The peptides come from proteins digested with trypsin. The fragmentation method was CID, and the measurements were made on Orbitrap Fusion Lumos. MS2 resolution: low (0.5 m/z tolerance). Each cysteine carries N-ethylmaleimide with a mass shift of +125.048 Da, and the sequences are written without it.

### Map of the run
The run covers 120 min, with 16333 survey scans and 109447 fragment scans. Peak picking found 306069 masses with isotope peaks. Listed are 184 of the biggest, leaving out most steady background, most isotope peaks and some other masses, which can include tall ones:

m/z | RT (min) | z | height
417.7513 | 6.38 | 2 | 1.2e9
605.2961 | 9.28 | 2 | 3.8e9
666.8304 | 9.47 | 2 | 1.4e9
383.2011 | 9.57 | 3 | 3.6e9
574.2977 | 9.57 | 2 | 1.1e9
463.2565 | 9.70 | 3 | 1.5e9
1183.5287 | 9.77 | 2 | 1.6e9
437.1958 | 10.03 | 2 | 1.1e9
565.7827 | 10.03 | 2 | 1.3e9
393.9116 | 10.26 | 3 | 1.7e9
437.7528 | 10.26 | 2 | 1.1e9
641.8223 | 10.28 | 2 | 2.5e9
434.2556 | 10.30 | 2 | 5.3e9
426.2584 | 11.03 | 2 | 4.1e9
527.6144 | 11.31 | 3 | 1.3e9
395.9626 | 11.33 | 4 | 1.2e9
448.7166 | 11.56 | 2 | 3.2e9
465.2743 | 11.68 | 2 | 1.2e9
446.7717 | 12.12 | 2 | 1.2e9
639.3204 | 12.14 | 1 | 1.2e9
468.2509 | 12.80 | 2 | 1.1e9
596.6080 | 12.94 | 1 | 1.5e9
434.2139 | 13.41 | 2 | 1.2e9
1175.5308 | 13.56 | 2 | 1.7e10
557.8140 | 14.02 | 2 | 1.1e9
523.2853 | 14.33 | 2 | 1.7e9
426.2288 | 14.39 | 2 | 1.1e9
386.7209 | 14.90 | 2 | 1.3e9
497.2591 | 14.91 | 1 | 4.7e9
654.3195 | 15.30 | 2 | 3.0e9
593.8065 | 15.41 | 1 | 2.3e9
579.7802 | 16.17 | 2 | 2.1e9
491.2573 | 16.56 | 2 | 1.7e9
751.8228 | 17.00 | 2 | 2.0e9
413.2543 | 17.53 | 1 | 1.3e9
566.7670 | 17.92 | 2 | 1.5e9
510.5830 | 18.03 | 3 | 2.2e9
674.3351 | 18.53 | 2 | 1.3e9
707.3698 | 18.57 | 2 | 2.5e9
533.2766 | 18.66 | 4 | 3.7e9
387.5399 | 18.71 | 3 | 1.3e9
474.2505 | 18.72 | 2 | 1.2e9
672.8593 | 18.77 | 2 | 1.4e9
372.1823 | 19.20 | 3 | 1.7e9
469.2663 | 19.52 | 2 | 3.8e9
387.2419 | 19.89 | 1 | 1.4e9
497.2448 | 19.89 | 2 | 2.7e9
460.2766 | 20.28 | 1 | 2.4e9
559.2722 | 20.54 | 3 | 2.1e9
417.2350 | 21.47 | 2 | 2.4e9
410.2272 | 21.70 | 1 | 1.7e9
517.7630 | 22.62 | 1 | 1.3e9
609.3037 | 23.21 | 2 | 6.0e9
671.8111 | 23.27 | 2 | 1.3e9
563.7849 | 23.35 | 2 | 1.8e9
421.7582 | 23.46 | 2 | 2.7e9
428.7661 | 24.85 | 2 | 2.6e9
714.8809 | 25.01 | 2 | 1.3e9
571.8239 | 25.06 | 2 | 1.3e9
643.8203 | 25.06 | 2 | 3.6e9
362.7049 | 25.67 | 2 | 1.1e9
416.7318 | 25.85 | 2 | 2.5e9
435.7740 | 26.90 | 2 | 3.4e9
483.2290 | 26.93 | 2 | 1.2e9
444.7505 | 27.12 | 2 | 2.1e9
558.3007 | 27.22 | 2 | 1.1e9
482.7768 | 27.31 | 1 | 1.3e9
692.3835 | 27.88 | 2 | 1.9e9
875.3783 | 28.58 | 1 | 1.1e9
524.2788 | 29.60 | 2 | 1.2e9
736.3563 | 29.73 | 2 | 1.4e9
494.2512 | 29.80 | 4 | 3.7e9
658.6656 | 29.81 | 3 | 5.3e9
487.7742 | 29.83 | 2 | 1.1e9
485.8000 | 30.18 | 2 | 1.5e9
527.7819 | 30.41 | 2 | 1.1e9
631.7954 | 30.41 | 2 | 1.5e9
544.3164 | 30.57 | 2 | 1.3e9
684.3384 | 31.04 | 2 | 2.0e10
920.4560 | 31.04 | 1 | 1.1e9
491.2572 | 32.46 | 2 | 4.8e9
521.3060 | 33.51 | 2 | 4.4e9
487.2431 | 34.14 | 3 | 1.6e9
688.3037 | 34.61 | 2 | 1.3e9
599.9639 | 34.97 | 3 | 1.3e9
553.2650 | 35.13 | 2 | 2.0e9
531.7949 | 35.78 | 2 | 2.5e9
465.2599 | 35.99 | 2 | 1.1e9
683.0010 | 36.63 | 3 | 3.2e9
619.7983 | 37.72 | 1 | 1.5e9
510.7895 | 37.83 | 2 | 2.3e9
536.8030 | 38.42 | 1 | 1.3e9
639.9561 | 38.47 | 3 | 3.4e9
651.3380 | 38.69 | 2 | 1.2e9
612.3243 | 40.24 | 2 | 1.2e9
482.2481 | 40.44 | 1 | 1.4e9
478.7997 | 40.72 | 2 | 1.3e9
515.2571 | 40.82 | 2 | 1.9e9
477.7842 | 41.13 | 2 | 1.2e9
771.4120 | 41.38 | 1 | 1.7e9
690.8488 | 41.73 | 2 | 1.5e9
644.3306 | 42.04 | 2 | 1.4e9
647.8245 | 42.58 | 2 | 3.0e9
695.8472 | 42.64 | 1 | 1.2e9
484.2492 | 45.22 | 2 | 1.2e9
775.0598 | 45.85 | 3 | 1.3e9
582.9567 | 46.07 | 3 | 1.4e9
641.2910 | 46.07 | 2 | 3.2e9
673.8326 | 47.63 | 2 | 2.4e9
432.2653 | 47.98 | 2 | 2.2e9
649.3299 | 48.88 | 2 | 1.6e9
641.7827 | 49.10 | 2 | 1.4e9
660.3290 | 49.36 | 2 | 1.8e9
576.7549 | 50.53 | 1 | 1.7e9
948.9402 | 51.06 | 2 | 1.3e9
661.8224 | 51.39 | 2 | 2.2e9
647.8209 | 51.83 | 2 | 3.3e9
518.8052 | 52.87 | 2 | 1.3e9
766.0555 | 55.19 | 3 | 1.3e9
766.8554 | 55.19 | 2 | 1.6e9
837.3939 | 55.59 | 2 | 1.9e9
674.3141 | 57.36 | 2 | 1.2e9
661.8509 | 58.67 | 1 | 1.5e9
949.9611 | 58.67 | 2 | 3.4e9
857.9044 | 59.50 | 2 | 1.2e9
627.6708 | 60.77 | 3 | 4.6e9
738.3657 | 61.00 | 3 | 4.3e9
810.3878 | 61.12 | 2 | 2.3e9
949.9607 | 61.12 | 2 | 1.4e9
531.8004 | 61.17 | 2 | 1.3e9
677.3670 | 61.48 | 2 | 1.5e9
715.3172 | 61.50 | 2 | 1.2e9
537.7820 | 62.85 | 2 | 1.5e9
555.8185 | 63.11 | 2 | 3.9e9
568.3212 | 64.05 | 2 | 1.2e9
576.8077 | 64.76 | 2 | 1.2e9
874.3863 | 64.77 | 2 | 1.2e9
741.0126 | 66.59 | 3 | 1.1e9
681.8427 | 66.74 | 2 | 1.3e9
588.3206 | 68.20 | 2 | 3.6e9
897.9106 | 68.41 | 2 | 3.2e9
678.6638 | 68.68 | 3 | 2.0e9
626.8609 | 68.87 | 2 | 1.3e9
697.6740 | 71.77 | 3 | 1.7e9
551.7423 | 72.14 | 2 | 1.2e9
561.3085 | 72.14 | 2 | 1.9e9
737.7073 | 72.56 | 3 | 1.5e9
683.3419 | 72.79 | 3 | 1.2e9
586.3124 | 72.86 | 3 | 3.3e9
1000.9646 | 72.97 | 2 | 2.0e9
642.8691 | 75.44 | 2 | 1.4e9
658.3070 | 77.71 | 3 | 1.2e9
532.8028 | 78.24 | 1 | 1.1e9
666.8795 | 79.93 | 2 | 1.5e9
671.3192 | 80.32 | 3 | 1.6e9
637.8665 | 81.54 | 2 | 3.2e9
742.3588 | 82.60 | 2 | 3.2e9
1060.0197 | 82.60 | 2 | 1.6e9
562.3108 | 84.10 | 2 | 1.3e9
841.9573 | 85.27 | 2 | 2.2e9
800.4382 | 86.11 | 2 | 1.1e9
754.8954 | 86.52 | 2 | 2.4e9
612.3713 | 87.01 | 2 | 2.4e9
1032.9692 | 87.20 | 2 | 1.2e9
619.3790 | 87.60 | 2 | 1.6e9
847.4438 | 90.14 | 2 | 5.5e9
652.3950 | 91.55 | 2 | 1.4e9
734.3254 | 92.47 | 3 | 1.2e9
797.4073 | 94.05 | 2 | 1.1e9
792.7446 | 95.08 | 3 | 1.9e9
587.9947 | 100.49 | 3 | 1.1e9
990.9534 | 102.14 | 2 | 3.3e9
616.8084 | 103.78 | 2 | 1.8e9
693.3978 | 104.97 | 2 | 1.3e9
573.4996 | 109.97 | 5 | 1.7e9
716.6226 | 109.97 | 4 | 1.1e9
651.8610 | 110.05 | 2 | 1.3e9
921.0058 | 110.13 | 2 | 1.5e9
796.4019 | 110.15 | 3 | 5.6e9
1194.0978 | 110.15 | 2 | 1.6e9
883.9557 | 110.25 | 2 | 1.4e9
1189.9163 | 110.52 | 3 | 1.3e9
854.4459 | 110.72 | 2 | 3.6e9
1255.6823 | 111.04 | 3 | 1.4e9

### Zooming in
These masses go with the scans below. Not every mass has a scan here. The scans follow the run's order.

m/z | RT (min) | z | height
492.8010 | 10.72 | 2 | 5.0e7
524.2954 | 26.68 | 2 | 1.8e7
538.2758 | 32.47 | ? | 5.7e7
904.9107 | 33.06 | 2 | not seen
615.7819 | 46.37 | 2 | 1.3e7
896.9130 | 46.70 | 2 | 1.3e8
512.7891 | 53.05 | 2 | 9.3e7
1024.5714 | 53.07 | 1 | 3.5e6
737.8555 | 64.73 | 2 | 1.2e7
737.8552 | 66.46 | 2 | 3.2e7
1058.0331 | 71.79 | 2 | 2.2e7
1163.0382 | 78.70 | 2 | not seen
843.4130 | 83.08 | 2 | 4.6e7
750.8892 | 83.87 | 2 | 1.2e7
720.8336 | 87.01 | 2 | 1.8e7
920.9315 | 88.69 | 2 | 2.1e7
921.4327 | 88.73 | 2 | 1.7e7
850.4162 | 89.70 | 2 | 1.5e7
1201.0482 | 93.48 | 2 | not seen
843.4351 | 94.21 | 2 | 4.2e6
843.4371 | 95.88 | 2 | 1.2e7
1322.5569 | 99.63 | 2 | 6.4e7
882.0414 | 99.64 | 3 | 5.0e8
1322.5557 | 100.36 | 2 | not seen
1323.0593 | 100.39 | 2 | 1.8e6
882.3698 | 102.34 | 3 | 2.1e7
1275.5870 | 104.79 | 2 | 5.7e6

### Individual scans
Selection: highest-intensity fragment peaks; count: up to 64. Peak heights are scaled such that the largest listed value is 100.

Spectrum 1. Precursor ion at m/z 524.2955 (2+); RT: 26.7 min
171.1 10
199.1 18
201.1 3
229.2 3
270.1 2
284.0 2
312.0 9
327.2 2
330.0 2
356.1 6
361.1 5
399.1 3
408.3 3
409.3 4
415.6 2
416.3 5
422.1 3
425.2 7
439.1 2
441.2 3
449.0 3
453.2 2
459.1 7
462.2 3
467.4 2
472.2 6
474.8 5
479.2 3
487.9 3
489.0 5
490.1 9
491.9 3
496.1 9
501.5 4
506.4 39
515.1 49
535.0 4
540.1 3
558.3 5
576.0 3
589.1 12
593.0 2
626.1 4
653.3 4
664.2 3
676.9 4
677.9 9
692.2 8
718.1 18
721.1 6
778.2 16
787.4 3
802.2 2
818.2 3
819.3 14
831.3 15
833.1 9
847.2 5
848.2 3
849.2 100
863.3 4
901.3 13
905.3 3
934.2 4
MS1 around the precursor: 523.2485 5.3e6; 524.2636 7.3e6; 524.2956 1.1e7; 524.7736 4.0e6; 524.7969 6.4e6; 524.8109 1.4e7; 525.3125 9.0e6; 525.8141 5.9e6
Annotation:
- y3, 422.1
- y5, 664.2
- y6²⁺, 361.1
- y7, 778.2
- y8, 849.2
- b2, 199.1
- b3, 270.1
- b7, 626.1
- b9, 901.3
- y8-H2O, 831.3
- b6-NH3, 496.1
- a5, 356.1
- prec-H2O²⁺, 515.1
Peptide: VVAGGEIFQK, probability 98%

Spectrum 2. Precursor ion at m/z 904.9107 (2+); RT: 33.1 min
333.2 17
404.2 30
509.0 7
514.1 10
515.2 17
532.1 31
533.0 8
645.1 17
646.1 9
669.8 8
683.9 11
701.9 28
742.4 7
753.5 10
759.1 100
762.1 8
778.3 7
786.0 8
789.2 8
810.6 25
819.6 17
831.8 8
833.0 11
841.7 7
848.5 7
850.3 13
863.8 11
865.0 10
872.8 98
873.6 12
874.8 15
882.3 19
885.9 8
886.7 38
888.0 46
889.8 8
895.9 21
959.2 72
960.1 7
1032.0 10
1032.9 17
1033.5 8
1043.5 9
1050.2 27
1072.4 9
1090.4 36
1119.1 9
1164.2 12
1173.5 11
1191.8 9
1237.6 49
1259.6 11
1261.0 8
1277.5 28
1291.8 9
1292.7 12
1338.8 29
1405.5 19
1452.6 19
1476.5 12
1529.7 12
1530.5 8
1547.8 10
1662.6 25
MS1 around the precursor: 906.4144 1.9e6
Annotation:
- y3, 333.2
- y4, 404.2
- y5, 532.1
- y6, 645.1
- y8, 759.1
- y9, 888.0
- y10, 959.2
- y11, 1090.4
- y12, 1237.6
- y13²⁺, 669.8
- y14, 1452.6
- y15²⁺, 762.1
- y16²⁺, 819.6
- y17²⁺, 848.5
- b8, 850.3
- b10, 1050.2
- b12, 1164.2
- b13, 1277.5
- b14, 1405.5
- b15, 1476.5
- b16, 1547.8
- b17, 1662.6
- y5-H2O, 514.1
- y5-NH3, 515.2
- y8-NH3, 742.4
- y11-H2O, 1072.4
- b8-NH3, 833.0
- b16-H2O, 1529.7
- prec-H2O²⁺, 895.9
- y5 M+1, 533.0
- y6 M+1, 646.1
- y10 M+1, 960.1
- b16-H2O M+1, 1530.5
Peptide: IGDANTM(+15.99)MAEGGIQAADK, probability 98%

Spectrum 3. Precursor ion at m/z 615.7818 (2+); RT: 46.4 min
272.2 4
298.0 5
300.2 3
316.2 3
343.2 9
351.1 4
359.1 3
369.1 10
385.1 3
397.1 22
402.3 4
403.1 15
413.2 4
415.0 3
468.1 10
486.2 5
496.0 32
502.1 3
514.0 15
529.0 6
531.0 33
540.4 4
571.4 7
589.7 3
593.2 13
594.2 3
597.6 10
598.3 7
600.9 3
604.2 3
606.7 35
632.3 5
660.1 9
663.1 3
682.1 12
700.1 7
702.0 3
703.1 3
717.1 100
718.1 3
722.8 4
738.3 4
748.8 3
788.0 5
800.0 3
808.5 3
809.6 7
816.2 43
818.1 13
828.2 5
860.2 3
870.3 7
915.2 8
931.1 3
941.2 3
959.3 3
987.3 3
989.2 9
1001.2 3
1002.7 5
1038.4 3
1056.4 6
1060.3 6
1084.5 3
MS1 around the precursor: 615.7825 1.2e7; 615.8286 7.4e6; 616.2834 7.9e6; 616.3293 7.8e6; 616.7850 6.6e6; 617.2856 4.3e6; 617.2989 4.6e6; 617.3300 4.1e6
Annotation:
- y2, 403.1
- y3, 531.0
- y4, 717.1
- y5, 816.2
- y6, 915.2
- b4, 415.0
- b5, 514.0
- b7, 828.2
- b8, 1056.4
- b3-H2O, 298.0
- b4-H2O, 397.1
- b5-H2O, 496.0
- b6-H2O, 682.1
- b8-H2O, 1038.4
- prec-H2O²⁺, 606.7
- y4 M+1, 718.1
Peptide: EGEVVWQCR, probability 99%

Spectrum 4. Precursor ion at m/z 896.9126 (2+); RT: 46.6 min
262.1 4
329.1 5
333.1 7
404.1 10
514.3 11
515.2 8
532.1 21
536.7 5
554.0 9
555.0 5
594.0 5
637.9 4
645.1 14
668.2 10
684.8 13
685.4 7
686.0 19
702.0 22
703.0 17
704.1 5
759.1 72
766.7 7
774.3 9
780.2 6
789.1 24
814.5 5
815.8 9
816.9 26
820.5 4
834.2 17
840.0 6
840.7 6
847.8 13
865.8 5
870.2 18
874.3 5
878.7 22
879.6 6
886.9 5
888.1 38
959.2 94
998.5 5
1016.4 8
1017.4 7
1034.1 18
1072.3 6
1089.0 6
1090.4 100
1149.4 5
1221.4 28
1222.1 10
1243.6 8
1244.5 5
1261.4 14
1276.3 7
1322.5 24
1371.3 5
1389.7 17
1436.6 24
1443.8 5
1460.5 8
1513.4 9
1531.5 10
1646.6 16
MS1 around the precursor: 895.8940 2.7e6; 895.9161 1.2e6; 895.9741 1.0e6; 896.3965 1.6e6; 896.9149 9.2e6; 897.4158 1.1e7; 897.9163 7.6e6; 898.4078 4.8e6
Relative to scan 2, this peptide measures about 16.00 Da lighter. Shared peaks include that scan's y3, y4, y5, y6, y8, y10 and y11. Moved by the same mass: scan 2's b8 to 834.2, b10 to 1034.1, b13 to 1261.4, b14 to 1389.7, b15 to 1460.5.
Annotation:
- y2, 262.1
- y3, 333.1
- y4, 404.1
- y5, 532.1
- y6, 645.1
- y7, 702.0
- y8, 759.1
- y10, 959.2
- y11, 1090.4
- y12, 1221.4
- y13, 1322.5
- y14, 1436.6
- b8, 834.2
- b10, 1034.1
- b13, 1261.4
- b14, 1389.7
- b15, 1460.5
- b16, 1531.5
- b17, 1646.6
- y9-H2O, 870.2
- y11-H2O, 1072.3
- y11-H2O²⁺, 536.7
- b6-H2O, 554.0
- b7-NH3, 686.0
- b10-H2O, 1016.4
- b13-H2O, 1243.6
- b14-H2O, 1371.3
- b16-H2O, 1513.4
- a4, 329.1
Peptide: IGDANTMMAEGGIQAADK, probability 99%

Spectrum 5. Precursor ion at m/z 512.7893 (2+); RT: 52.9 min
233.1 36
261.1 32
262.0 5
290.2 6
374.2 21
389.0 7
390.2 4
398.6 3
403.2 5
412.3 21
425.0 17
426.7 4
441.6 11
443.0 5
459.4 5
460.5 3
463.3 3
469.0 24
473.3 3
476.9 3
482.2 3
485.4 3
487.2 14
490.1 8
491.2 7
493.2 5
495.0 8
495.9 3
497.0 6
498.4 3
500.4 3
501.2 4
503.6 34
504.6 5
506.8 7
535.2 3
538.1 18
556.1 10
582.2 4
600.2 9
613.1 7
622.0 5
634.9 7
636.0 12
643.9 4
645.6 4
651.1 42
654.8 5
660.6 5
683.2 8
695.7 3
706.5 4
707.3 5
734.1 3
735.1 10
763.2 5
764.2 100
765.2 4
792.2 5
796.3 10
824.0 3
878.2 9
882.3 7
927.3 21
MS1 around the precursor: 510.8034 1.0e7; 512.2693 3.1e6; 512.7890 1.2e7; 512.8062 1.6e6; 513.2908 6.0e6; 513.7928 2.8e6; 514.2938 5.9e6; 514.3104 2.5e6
Annotation:
- y3, 425.0
- y4, 538.1
- y5, 651.1
- y6, 764.2
- y7, 927.3
- b2, 261.1
- b3, 374.2
- b4, 487.2
- b5, 600.2
- b6, 763.2
- b7, 878.2
- b4-H2O, 469.0
- b5-H2O, 582.2
- a2, 233.1
- prec-H2O²⁺, 503.6
- y6 M+1, 765.2
Peptide: PYILIYDK, probability 99%

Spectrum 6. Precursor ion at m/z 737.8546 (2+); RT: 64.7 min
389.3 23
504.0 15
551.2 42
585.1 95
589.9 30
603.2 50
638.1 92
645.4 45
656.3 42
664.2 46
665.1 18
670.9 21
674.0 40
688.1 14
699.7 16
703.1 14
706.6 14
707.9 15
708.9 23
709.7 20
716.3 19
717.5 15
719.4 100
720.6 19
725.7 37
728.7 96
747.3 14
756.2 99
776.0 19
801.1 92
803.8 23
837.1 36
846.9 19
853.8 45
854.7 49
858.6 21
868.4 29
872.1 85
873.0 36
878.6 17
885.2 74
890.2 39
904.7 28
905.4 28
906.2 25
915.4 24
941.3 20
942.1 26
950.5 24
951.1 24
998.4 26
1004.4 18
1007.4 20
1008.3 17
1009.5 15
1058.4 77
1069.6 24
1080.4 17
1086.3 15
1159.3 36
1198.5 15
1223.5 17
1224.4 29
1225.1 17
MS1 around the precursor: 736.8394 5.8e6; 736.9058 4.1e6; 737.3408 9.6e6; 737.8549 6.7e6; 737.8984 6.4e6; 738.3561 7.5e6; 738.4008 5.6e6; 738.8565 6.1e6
Annotation:
- y5, 551.2
- y6, 638.1
- y7, 801.1
- y8, 872.1
- y9, 1058.4
- y10, 1159.3
- b5, 603.2
- b6, 674.0
- b7, 837.1
- b5-H2O, 585.1
- prec-H2O²⁺, 728.7
- y8 M+1, 873.0
Peptide: LAMTWAYSPSYGK, probability 99%

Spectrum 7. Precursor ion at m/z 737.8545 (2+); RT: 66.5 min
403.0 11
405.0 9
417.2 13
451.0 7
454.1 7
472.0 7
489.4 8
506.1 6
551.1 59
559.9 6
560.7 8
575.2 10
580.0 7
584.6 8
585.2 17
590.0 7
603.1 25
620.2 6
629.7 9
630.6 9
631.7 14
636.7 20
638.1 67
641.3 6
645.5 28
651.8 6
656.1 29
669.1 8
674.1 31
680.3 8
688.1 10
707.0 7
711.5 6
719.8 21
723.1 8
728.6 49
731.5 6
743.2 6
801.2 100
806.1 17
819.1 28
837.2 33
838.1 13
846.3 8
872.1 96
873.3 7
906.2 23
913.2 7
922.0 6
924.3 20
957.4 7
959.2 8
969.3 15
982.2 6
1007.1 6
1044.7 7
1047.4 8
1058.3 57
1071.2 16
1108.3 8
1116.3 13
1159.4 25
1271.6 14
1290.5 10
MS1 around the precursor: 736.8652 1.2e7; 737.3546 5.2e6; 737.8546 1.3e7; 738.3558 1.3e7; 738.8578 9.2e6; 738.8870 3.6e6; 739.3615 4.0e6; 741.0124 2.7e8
Same precursor as scan 6, but 2 min later. Shared peaks include scan 6's b6, b7, y5, y6, y7, y8, y9 and y10.
Annotation:
- y4, 454.1
- y5, 551.1
- y6, 638.1
- y7, 801.2
- y8, 872.1
- y9, 1058.3
- y10, 1159.4
- y11, 1290.5
- b4, 417.2
- b5, 603.1
- b6, 674.1
- b7, 837.2
- b8, 924.3
- b10, 1108.3
- b11, 1271.6
- y6-H2O, 620.2
- b5-H2O, 585.2
- b6-H2O, 656.1
- b7-H2O, 819.1
- b8-H2O, 906.2
- a5, 575.2
- prec-H2O²⁺, 728.6
- b7 M+1, 838.1
- y8 M+1, 873.3
Peptide: LAMTWAYSPSYGK, probability 99%

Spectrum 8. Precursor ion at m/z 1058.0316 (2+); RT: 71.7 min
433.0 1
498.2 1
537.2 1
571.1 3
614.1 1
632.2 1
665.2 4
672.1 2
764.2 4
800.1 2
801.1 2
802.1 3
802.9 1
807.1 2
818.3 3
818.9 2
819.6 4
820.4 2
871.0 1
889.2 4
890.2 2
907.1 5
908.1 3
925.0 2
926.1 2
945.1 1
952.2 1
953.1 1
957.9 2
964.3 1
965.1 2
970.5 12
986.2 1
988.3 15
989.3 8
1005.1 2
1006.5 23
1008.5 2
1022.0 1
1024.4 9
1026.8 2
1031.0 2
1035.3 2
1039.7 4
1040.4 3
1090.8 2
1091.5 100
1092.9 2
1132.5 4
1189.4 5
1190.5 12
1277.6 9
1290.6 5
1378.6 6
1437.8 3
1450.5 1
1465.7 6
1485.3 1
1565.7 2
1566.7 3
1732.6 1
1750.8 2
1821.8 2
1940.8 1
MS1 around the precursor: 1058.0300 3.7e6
Annotation:
- y5, 537.2
- y6, 665.2
- y10, 1091.5
- y11, 1190.5
- y12, 1277.6
- y13, 1378.6
- y14, 1465.7
- y15, 1566.7
- y19²⁺, 1008.5
- b10, 1024.4
- b18, 1821.8
- b6-H2O, 632.2
- b10-H2O, 1006.5
Peptide: VTFNSTSTSVPTEVQTAAFK, probability 99%

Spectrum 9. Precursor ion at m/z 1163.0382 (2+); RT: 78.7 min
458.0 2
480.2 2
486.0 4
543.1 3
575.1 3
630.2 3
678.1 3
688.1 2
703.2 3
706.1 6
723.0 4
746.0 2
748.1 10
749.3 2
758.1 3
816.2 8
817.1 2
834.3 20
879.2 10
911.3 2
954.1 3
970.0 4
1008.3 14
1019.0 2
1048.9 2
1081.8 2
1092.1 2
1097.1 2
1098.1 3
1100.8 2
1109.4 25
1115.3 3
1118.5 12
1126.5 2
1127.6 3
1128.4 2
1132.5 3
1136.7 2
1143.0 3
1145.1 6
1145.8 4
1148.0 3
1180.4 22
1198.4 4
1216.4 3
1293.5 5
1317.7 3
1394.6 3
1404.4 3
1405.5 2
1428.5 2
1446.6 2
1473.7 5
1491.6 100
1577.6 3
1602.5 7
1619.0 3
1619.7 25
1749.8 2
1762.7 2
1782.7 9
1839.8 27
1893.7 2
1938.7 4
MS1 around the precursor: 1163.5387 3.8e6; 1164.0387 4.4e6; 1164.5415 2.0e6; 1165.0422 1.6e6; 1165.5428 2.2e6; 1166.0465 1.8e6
Annotation:
- y6, 748.1
- y7, 879.2
- y8, 1008.3
- y9, 1109.4
- y10, 1180.4
- y11, 1293.5
- y12, 1394.6
- y13, 1491.6
- y14, 1619.7
- y15, 1782.7
- y16, 1839.8
- y17, 1938.7
- y17²⁺, 970.0
- y19²⁺, 1048.9
- b5, 486.0
- b6, 543.1
- b7, 706.1
- b8, 834.3
- b12, 1216.4
- b13, 1317.7
- b14, 1446.6
- b15, 1577.6
- b17, 1762.7
- b18, 1893.7
- y13-H2O, 1473.7
- b7-H2O, 688.1
- b8-H2O, 816.2
- b11-H2O, 1127.6
- b12-H2O, 1198.4
- b14-H2O, 1428.5
- a7, 678.1
- b8-H2O M+1, 817.1
Peptide: MPSAVGYQPTLATEMGQMQER, probability 99%

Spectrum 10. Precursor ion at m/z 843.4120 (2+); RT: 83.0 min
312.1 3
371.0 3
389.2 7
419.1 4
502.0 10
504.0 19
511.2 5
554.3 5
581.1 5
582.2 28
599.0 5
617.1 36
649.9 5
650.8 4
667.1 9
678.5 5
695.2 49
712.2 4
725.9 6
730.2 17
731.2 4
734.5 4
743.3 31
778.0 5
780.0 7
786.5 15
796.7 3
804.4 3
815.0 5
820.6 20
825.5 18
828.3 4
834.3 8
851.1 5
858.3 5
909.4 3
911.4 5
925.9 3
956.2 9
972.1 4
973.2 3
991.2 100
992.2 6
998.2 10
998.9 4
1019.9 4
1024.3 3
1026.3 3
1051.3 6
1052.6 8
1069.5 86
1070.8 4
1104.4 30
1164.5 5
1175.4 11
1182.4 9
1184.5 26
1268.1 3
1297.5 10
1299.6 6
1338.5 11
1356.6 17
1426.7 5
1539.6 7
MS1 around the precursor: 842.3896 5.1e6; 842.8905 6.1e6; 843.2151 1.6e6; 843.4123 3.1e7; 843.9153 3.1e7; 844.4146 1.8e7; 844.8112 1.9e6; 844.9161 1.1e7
Annotation:
- y3, 389.2
- y4, 504.0
- y6, 730.2
- y7, 858.3
- y9, 1069.5
- y10, 1184.5
- y11, 1299.6
- y12, 1356.6
- y13²⁺, 743.3
- b5, 502.0
- b8, 828.3
- b9, 956.2
- b11, 1182.4
- b12, 1297.5
- b14, 1539.6
- y3-H2O, 371.0
- y6-H2O, 712.2
- y12-H2O, 1338.5
- b3-H2O, 312.1
- b6-H2O, 599.0
- b11-H2O, 1164.5
- b6 or y5, 617.1
- y9-NH3 or b10-NH3, 1052.6
- prec-H2O²⁺, 834.3
- y6 M+1, 731.2
Peptide: LSEGDDPNQLLDELK, probability 99%

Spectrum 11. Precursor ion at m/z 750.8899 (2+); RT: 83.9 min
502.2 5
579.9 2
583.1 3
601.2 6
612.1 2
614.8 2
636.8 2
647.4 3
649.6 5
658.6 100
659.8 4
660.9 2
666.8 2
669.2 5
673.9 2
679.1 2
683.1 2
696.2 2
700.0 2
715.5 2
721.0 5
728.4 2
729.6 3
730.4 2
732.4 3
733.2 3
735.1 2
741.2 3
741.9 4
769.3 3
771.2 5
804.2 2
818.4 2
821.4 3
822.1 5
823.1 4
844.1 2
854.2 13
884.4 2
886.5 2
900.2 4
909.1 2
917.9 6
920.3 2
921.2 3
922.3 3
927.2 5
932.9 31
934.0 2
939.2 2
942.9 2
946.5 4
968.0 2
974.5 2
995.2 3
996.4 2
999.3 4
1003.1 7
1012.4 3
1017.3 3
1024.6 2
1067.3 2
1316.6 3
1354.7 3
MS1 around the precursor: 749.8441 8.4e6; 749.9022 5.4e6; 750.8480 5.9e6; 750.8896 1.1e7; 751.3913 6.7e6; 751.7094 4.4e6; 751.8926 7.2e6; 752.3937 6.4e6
Annotation:
- y4, 502.2
- y5, 601.2
- y12, 1316.6
- y12²⁺, 658.6
- b10, 999.3
Peptide: ALPSDMDGIVNQLK, probability 95%

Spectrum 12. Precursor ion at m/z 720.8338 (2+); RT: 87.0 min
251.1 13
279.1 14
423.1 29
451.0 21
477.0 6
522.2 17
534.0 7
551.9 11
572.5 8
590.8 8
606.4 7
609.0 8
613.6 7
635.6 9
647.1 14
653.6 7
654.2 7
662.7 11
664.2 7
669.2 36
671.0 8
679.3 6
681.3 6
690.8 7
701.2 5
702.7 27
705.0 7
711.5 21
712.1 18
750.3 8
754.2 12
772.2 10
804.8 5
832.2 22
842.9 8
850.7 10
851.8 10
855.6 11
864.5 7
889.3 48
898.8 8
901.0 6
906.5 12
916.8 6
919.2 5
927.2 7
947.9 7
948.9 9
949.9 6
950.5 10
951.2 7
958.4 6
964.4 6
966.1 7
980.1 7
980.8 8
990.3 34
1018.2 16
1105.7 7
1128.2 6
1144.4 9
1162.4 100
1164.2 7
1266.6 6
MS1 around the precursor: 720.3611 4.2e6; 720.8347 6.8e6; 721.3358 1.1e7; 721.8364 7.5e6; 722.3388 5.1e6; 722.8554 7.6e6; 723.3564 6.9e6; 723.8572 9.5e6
Annotation:
- y3, 423.1
- y4, 522.2
- y5, 669.2
- y6, 832.2
- y7, 889.3
- y8, 990.3
- y10, 1162.4
- y11²⁺, 647.1
- b2, 279.1
- b4, 451.0
- b5, 551.9
- b6, 609.0
- b7, 772.2
- b8, 919.2
- b9, 1018.2
- b11, 1266.6
- y10-H2O, 1144.4
- b5-H2O, 534.0
- b7-H2O, 754.2
- a2, 251.1
- prec-H2O²⁺, 711.5
Peptide: FMGDTGYFVTFR, probability 99%

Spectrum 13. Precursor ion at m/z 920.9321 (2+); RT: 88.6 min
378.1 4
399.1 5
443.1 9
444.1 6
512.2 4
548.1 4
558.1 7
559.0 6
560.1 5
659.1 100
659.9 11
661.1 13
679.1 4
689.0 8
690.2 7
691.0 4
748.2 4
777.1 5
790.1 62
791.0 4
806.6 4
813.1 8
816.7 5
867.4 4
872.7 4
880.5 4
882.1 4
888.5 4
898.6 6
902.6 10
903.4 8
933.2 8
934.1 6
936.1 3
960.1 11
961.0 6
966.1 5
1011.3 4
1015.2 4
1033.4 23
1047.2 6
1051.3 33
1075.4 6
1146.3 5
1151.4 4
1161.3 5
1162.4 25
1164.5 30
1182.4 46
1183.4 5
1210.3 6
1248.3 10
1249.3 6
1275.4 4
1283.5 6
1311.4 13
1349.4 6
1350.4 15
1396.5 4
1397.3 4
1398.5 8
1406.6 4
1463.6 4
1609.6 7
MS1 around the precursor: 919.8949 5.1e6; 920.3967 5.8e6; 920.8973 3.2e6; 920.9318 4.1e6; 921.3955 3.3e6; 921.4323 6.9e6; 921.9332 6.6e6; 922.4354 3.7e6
Annotation:
- y6, 659.1
- y7, 790.1
- y9, 960.1
- y10, 1075.4
- y11, 1162.4
- y12, 1275.4
- y13, 1406.6
- b6, 679.1
- b10, 1051.3
- b11, 1182.4
- b15, 1609.6
- y8-H2O²⁺, 443.1
- b5-H2O, 548.1
- b6-H2O, 661.1
- b7-H2O, 748.2
- b10-H2O, 1033.4
- b11-H2O, 1164.5
- b14-NH3, 1463.6
- y6 M+1, 659.9
- y7 M+1, 791.0
- y9 M+1, 961.0
- b11 M+1, 1183.4
Peptide: SVTFMISDGIMPSNEGR, probability 99%

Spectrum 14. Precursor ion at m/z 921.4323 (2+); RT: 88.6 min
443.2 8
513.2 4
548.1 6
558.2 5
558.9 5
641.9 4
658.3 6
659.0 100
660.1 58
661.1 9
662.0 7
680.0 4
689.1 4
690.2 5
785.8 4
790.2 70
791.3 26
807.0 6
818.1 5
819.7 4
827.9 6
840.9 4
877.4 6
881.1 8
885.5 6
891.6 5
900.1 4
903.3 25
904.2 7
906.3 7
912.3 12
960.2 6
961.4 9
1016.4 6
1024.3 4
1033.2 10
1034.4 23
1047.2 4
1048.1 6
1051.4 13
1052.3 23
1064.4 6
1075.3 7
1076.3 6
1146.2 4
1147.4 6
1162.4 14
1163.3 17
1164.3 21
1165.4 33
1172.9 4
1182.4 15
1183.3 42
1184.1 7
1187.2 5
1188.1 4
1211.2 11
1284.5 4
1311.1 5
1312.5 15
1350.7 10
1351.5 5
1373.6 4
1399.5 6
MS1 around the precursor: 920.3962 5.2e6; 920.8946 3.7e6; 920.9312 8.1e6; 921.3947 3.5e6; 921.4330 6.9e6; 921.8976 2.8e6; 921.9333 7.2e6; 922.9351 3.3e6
Annotation:
- y6, 659.0
- y7, 790.2
- y8, 903.3
- y10, 1075.3
- y11, 1162.4
- y16²⁺, 877.4
- b10, 1051.4
- b11, 1182.4
- y8-H2O²⁺, 443.2
- b5-H2O, 548.1
- b10-NH3, 1034.4
- b11-H2O, 1164.3
- y7 M+1, 791.3
- y8 M+1, 904.2
- y10 M+1, 1076.3
Peptide: SVTFMISDGIMPSNEGR isolated at M+1, probability 99%

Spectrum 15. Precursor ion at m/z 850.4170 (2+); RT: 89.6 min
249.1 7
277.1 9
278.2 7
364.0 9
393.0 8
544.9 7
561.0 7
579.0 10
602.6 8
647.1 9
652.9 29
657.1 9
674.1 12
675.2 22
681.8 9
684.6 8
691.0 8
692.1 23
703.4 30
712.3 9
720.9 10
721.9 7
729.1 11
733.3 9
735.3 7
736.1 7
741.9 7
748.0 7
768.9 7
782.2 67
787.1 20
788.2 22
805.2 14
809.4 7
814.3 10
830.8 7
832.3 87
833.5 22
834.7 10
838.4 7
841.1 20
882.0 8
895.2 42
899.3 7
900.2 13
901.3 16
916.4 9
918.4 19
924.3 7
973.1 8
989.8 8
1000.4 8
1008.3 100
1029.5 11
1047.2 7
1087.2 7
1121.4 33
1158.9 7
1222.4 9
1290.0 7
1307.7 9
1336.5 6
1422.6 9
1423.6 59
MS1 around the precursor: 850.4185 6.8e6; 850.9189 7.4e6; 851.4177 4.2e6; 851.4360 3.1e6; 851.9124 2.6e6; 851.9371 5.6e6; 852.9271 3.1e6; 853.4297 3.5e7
Annotation:
- y3, 393.0
- y5, 652.9
- y6, 782.2
- y7, 895.2
- y8, 1008.3
- y9, 1121.4
- y10, 1222.4
- y11, 1336.5
- y12, 1423.6
- y12²⁺, 712.3
- y13²⁺, 768.9
- b2, 277.1
- b3, 364.0
- b5, 579.0
- b6, 692.1
- b7, 805.2
- b8, 918.4
- b9, 1047.2
- b11, 1307.7
- b12, 1422.6
- y12-H2O²⁺, 703.4
- b5-H2O, 561.0
- b6-H2O, 674.1
- b6-NH3, 675.2
- b7-H2O, 787.1
- b7-NH3, 788.2
- b8-H2O, 900.2
- b8-NH3, 901.3
- b9-H2O, 1029.5
- a2, 249.1
- prec-H2O²⁺, 841.1
Peptide: YISNTILIEEMDMK, probability 99%

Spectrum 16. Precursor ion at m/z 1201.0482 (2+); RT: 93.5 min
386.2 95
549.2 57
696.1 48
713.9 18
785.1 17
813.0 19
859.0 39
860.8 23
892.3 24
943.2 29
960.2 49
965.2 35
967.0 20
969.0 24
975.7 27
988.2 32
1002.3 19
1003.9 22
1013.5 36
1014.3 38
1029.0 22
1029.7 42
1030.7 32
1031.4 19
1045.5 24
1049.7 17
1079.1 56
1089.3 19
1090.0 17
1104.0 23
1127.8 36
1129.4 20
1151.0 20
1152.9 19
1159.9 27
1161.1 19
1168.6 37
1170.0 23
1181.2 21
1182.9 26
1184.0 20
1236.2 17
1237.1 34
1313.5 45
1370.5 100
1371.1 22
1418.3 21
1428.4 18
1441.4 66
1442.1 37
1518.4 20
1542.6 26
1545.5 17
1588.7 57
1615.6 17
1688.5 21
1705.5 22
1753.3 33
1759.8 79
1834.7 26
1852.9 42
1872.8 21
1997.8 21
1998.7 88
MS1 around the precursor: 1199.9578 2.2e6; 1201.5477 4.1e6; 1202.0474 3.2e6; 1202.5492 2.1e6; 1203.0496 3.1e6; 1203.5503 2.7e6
Annotation:
- y4, 386.2
- y5, 549.2
- y6, 696.1
- y7, 859.0
- y11, 1313.5
- y12, 1370.5
- y13, 1441.4
- y14, 1588.7
- y16, 1759.8
- y17, 1872.8
- y18²⁺, 965.2
- b9, 960.2
- b10, 1031.4
- b15, 1542.6
- b16, 1705.5
- b17, 1852.9
- b9-NH3, 943.2
- b10-H2O, 1013.5
- b10-NH3, 1014.3
- b16-NH3, 1688.5
- b17-H2O, 1834.7
- b18-H2O, 1997.8
- a8, 785.1
Peptide: NEVEGLGNFAGDPNQYFYPGGR, probability 99%

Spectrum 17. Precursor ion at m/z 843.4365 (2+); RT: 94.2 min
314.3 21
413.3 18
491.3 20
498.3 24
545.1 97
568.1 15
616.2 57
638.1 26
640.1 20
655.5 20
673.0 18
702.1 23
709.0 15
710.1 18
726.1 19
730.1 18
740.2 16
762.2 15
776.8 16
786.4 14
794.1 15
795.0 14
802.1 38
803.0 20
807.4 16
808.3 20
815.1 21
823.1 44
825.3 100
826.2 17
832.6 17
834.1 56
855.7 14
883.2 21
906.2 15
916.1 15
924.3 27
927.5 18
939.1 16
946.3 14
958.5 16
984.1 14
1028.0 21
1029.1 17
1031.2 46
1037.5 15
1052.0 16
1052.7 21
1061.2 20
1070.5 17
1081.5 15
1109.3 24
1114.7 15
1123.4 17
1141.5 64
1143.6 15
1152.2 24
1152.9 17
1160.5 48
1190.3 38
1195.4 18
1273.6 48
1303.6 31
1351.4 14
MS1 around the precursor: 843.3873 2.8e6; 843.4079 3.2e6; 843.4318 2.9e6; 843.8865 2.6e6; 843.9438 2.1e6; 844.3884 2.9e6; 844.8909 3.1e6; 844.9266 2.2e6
Annotation:
- y5, 545.1
- y6, 616.2
- y7, 802.1
- y9, 946.3
- y10, 1061.2
- y11, 1190.3
- y12, 1303.6
- y13²⁺, 709.0
- b7, 740.2
- b10, 1070.5
- b11, 1141.5
- b11-H2O, 1123.4
- b13-H2O, 1351.4
- prec-H2O²⁺, 834.1
- y7 M+1, 803.0
Peptide: IVGLIEN(+0.98)GSWAPMAAR, probability 98%

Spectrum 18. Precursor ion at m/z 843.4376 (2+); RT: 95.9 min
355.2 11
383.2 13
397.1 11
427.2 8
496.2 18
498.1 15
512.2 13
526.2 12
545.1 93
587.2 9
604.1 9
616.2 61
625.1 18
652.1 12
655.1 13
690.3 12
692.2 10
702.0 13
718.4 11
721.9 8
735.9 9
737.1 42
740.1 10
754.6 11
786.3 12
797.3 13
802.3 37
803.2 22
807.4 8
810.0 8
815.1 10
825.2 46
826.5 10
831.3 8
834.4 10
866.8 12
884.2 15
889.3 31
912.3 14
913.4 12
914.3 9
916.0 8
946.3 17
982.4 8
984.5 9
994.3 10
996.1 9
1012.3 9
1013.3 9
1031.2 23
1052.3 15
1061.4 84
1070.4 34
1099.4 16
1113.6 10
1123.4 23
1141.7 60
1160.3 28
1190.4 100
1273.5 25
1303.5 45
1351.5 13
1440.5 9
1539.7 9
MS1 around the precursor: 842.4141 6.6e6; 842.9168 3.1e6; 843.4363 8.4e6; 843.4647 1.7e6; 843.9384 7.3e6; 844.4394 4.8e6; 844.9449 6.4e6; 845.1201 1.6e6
Same precursor as scan 17, but 2 min later. Shared peaks include that scan's b10, y5, y6, y7, y9, y10, y11 and y12.
Annotation:
- y5, 545.1
- y6, 616.2
- y7, 802.3
- y8, 889.3
- y9, 946.3
- y10, 1061.4
- y11, 1190.4
- y12, 1303.5
- y12²⁺, 652.1
- y14²⁺, 737.1
- b4, 383.2
- b5, 496.2
- b6, 625.1
- b8, 797.3
- b10, 1070.4
- b14, 1440.5
- b10-H2O, 1052.3
- b11-H2O, 1123.4
- b13-H2O, 1351.5
- a4, 355.2
- prec-H2O²⁺, 834.4
- y7 M+1, 803.2
Peptide: IVGLIEN(+0.98)GSWAPMAAR, probability 99%

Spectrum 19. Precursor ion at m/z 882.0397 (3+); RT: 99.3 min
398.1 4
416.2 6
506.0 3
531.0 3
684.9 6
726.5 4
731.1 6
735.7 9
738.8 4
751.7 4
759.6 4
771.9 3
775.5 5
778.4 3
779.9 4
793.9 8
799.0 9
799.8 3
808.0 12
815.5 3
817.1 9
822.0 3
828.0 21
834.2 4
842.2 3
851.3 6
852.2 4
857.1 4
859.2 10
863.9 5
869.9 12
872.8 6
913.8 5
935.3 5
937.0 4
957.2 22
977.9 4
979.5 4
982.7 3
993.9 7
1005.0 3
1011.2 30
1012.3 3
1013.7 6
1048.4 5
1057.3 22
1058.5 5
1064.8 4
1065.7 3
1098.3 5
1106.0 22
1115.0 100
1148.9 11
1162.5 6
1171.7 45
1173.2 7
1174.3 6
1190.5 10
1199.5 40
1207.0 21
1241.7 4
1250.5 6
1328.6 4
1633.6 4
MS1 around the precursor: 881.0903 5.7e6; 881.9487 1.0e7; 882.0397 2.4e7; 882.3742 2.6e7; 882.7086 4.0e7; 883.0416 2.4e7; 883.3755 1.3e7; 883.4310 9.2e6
Annotation:
- y7, 1011.2
- y7²⁺, 506.0
- y13²⁺, 913.8
- y14²⁺, 957.2
- y16²⁺, 1057.3
- y17²⁺, 1115.0
- y18²⁺, 1171.7
- y19²⁺, 1207.0
- y20²⁺, 1250.5
- b5, 416.2
- b6, 531.0
- b8, 731.1
- b14²⁺, 735.7
- b15, 1633.6
- b15²⁺, 817.1
- b18²⁺, 977.9
- b20²⁺, 1148.9
- b21²⁺, 1199.5
- y17-H2O²⁺, 1106.0
- y19-H2O³⁺, 799.0
- y20-H2O³⁺, 828.0
- b5-H2O, 398.1
- b21-H2O²⁺, 1190.5
- y7 M+1, 1012.3
Peptide: SGSAIDSISLHWDTYPSHCNTC, probability 99%

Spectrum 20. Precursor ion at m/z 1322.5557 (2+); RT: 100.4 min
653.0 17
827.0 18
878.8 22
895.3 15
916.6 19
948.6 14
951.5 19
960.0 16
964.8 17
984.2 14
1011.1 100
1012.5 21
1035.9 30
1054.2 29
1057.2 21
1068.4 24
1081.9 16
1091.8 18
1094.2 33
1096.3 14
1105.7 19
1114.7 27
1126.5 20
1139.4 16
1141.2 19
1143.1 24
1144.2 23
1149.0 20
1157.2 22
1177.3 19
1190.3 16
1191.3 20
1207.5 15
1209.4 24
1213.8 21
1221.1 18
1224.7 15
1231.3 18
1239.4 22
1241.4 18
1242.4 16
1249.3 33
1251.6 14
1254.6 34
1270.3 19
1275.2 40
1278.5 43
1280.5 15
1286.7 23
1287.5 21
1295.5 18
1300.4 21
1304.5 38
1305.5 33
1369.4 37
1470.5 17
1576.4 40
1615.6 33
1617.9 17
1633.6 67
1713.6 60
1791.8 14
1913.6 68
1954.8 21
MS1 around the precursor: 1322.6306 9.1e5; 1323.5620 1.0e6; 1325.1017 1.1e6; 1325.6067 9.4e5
Same neutral mass as scan 19, in a different charge state. The peaks in common include scan 19's b15, b20²⁺ and y7.
Annotation:
- y5, 827.0
- y7, 1011.1
- y9, 1275.2
- y11, 1576.4
- y12, 1713.6
- y14, 1913.6
- b11, 1068.4
- b12, 1254.6
- b13, 1369.4
- b14, 1470.5
- b15, 1633.6
- b18, 1954.8
- b20²⁺, 1149.0
- y8-NH3, 1157.2
- b15-H2O, 1615.6
Peptide: SGSAIDSISLHWDTYPSHCNTC, probability 99%

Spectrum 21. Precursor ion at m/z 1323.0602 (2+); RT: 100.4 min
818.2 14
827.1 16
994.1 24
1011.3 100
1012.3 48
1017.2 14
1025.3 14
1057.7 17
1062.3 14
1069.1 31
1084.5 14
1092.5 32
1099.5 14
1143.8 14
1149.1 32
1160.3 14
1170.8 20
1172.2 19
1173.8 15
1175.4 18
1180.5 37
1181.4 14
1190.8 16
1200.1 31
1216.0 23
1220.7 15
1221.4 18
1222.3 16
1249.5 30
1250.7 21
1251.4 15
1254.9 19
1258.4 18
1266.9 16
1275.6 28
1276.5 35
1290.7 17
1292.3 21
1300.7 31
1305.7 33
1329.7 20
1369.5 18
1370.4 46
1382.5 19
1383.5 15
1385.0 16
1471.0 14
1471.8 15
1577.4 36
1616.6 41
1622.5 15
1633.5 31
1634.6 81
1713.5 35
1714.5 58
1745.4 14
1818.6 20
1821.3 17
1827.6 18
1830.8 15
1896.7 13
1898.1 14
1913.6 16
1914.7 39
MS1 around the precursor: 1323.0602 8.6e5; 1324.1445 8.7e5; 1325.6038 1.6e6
Annotation:
- y8, 1175.4
- y9, 1276.5
- y11, 1577.4
- y12, 1714.5
- y13, 1827.6
- y14, 1914.7
- y18²⁺, 1172.2
- b9, 818.2
- b13, 1369.5
- b15, 1633.5
- b21²⁺, 1200.1
- y9-H2O, 1258.4
- y14-H2O, 1896.7
Peptide: SGSAIDSISLHWDTYPSHCN(+0.98)TC, probability 90%

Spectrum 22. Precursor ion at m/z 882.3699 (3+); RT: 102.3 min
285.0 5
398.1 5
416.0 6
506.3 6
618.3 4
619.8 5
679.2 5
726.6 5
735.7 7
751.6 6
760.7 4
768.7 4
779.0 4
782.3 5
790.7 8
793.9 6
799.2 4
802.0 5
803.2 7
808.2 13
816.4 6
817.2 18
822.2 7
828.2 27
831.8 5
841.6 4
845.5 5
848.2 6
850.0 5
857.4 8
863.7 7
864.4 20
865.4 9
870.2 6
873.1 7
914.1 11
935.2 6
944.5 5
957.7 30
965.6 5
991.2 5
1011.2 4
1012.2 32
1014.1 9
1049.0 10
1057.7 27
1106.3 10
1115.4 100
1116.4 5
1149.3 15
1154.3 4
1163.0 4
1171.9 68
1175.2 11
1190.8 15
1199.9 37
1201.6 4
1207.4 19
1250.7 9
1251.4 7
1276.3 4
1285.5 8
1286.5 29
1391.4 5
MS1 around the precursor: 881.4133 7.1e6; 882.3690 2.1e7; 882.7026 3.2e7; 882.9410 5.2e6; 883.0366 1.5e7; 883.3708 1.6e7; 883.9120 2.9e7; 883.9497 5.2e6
Same neutral mass as scan 21, in a different charge state, but 2 min later. Shared peaks include that scan's b21²⁺, y8, y9 and y18²⁺.
Annotation:
- y5, 828.2
- y7, 1012.2
- y8, 1175.2
- y9, 1276.3
- y10, 1391.4
- y13²⁺, 914.1
- y14²⁺, 957.7
- y15²⁺, 1014.1
- y16²⁺, 1057.7
- y17²⁺, 1115.4
- y18²⁺, 1171.9
- y19²⁺, 1207.4
- y20²⁺, 1250.7
- b5, 416.0
- b7, 618.3
- b14²⁺, 735.7
- b15²⁺, 817.2
- b20²⁺, 1149.3
- b21²⁺, 1199.9
- y16-H2O²⁺, 1049.0
- y17-H2O²⁺, 1106.3
- b4-H2O, 285.0
- b5-H2O, 398.1
- b15-H2O²⁺, 808.2
- b21-H2O²⁺, 1190.8
Peptide: SGSAIDSISLHWDTYPSHCN(+0.98)TC, probability 95%

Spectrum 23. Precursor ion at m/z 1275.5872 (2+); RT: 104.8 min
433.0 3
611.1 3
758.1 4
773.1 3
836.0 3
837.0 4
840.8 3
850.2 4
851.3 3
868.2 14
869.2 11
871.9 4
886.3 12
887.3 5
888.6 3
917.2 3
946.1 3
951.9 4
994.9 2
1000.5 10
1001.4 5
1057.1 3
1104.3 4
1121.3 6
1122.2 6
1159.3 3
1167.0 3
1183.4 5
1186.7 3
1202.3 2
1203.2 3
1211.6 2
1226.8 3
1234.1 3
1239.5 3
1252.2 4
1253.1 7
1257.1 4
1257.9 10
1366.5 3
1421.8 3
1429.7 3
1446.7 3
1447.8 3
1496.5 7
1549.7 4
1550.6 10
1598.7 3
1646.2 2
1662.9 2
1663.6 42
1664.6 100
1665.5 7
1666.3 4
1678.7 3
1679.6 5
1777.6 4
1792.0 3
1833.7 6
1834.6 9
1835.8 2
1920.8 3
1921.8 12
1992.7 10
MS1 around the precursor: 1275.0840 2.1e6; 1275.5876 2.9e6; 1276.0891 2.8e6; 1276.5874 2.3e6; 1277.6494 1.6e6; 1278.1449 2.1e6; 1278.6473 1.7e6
Annotation: none made
Peptide: unknown

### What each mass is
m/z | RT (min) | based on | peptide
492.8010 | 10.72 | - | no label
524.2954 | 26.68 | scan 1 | VVAGGEIFQK
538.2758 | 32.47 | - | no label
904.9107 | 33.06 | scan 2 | IGDANTM(+15.99)MAEGGIQAADK
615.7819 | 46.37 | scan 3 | EGEVVWQCR
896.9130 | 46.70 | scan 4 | IGDANTMMAEGGIQAADK
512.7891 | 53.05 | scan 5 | PYILIYDK
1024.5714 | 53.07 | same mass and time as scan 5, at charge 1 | PYILIYDK
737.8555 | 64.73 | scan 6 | LAMTWAYSPSYGK
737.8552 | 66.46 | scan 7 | LAMTWAYSPSYGK
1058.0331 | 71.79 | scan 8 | VTFNSTSTSVPTEVQTAAFK
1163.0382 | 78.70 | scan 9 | MPSAVGYQPTLATEMGQMQER
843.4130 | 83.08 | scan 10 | LSEGDDPNQLLDELK
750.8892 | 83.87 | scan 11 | ALPSDMDGIVNQLK
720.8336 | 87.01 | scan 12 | FMGDTGYFVTFR
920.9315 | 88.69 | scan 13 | SVTFMISDGIMPSNEGR
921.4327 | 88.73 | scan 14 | SVTFMISDGIMPSNEGR isolated at M+1
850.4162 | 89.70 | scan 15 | YISNTILIEEMDMK
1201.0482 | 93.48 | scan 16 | NEVEGLGNFAGDPNQYFYPGGR
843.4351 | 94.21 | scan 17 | IVGLIEN(+0.98)GSWAPMAAR
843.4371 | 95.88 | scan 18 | IVGLIEN(+0.98)GSWAPMAAR
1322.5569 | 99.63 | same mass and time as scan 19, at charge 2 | SGSAIDSISLHWDTYPSHCNTC
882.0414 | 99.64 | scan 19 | SGSAIDSISLHWDTYPSHCNTC
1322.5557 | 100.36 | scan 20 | SGSAIDSISLHWDTYPSHCNTC
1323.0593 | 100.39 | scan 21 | SGSAIDSISLHWDTYPSHCN(+0.98)TC
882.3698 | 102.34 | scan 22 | SGSAIDSISLHWDTYPSHCN(+0.98)TC
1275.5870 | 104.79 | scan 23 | no label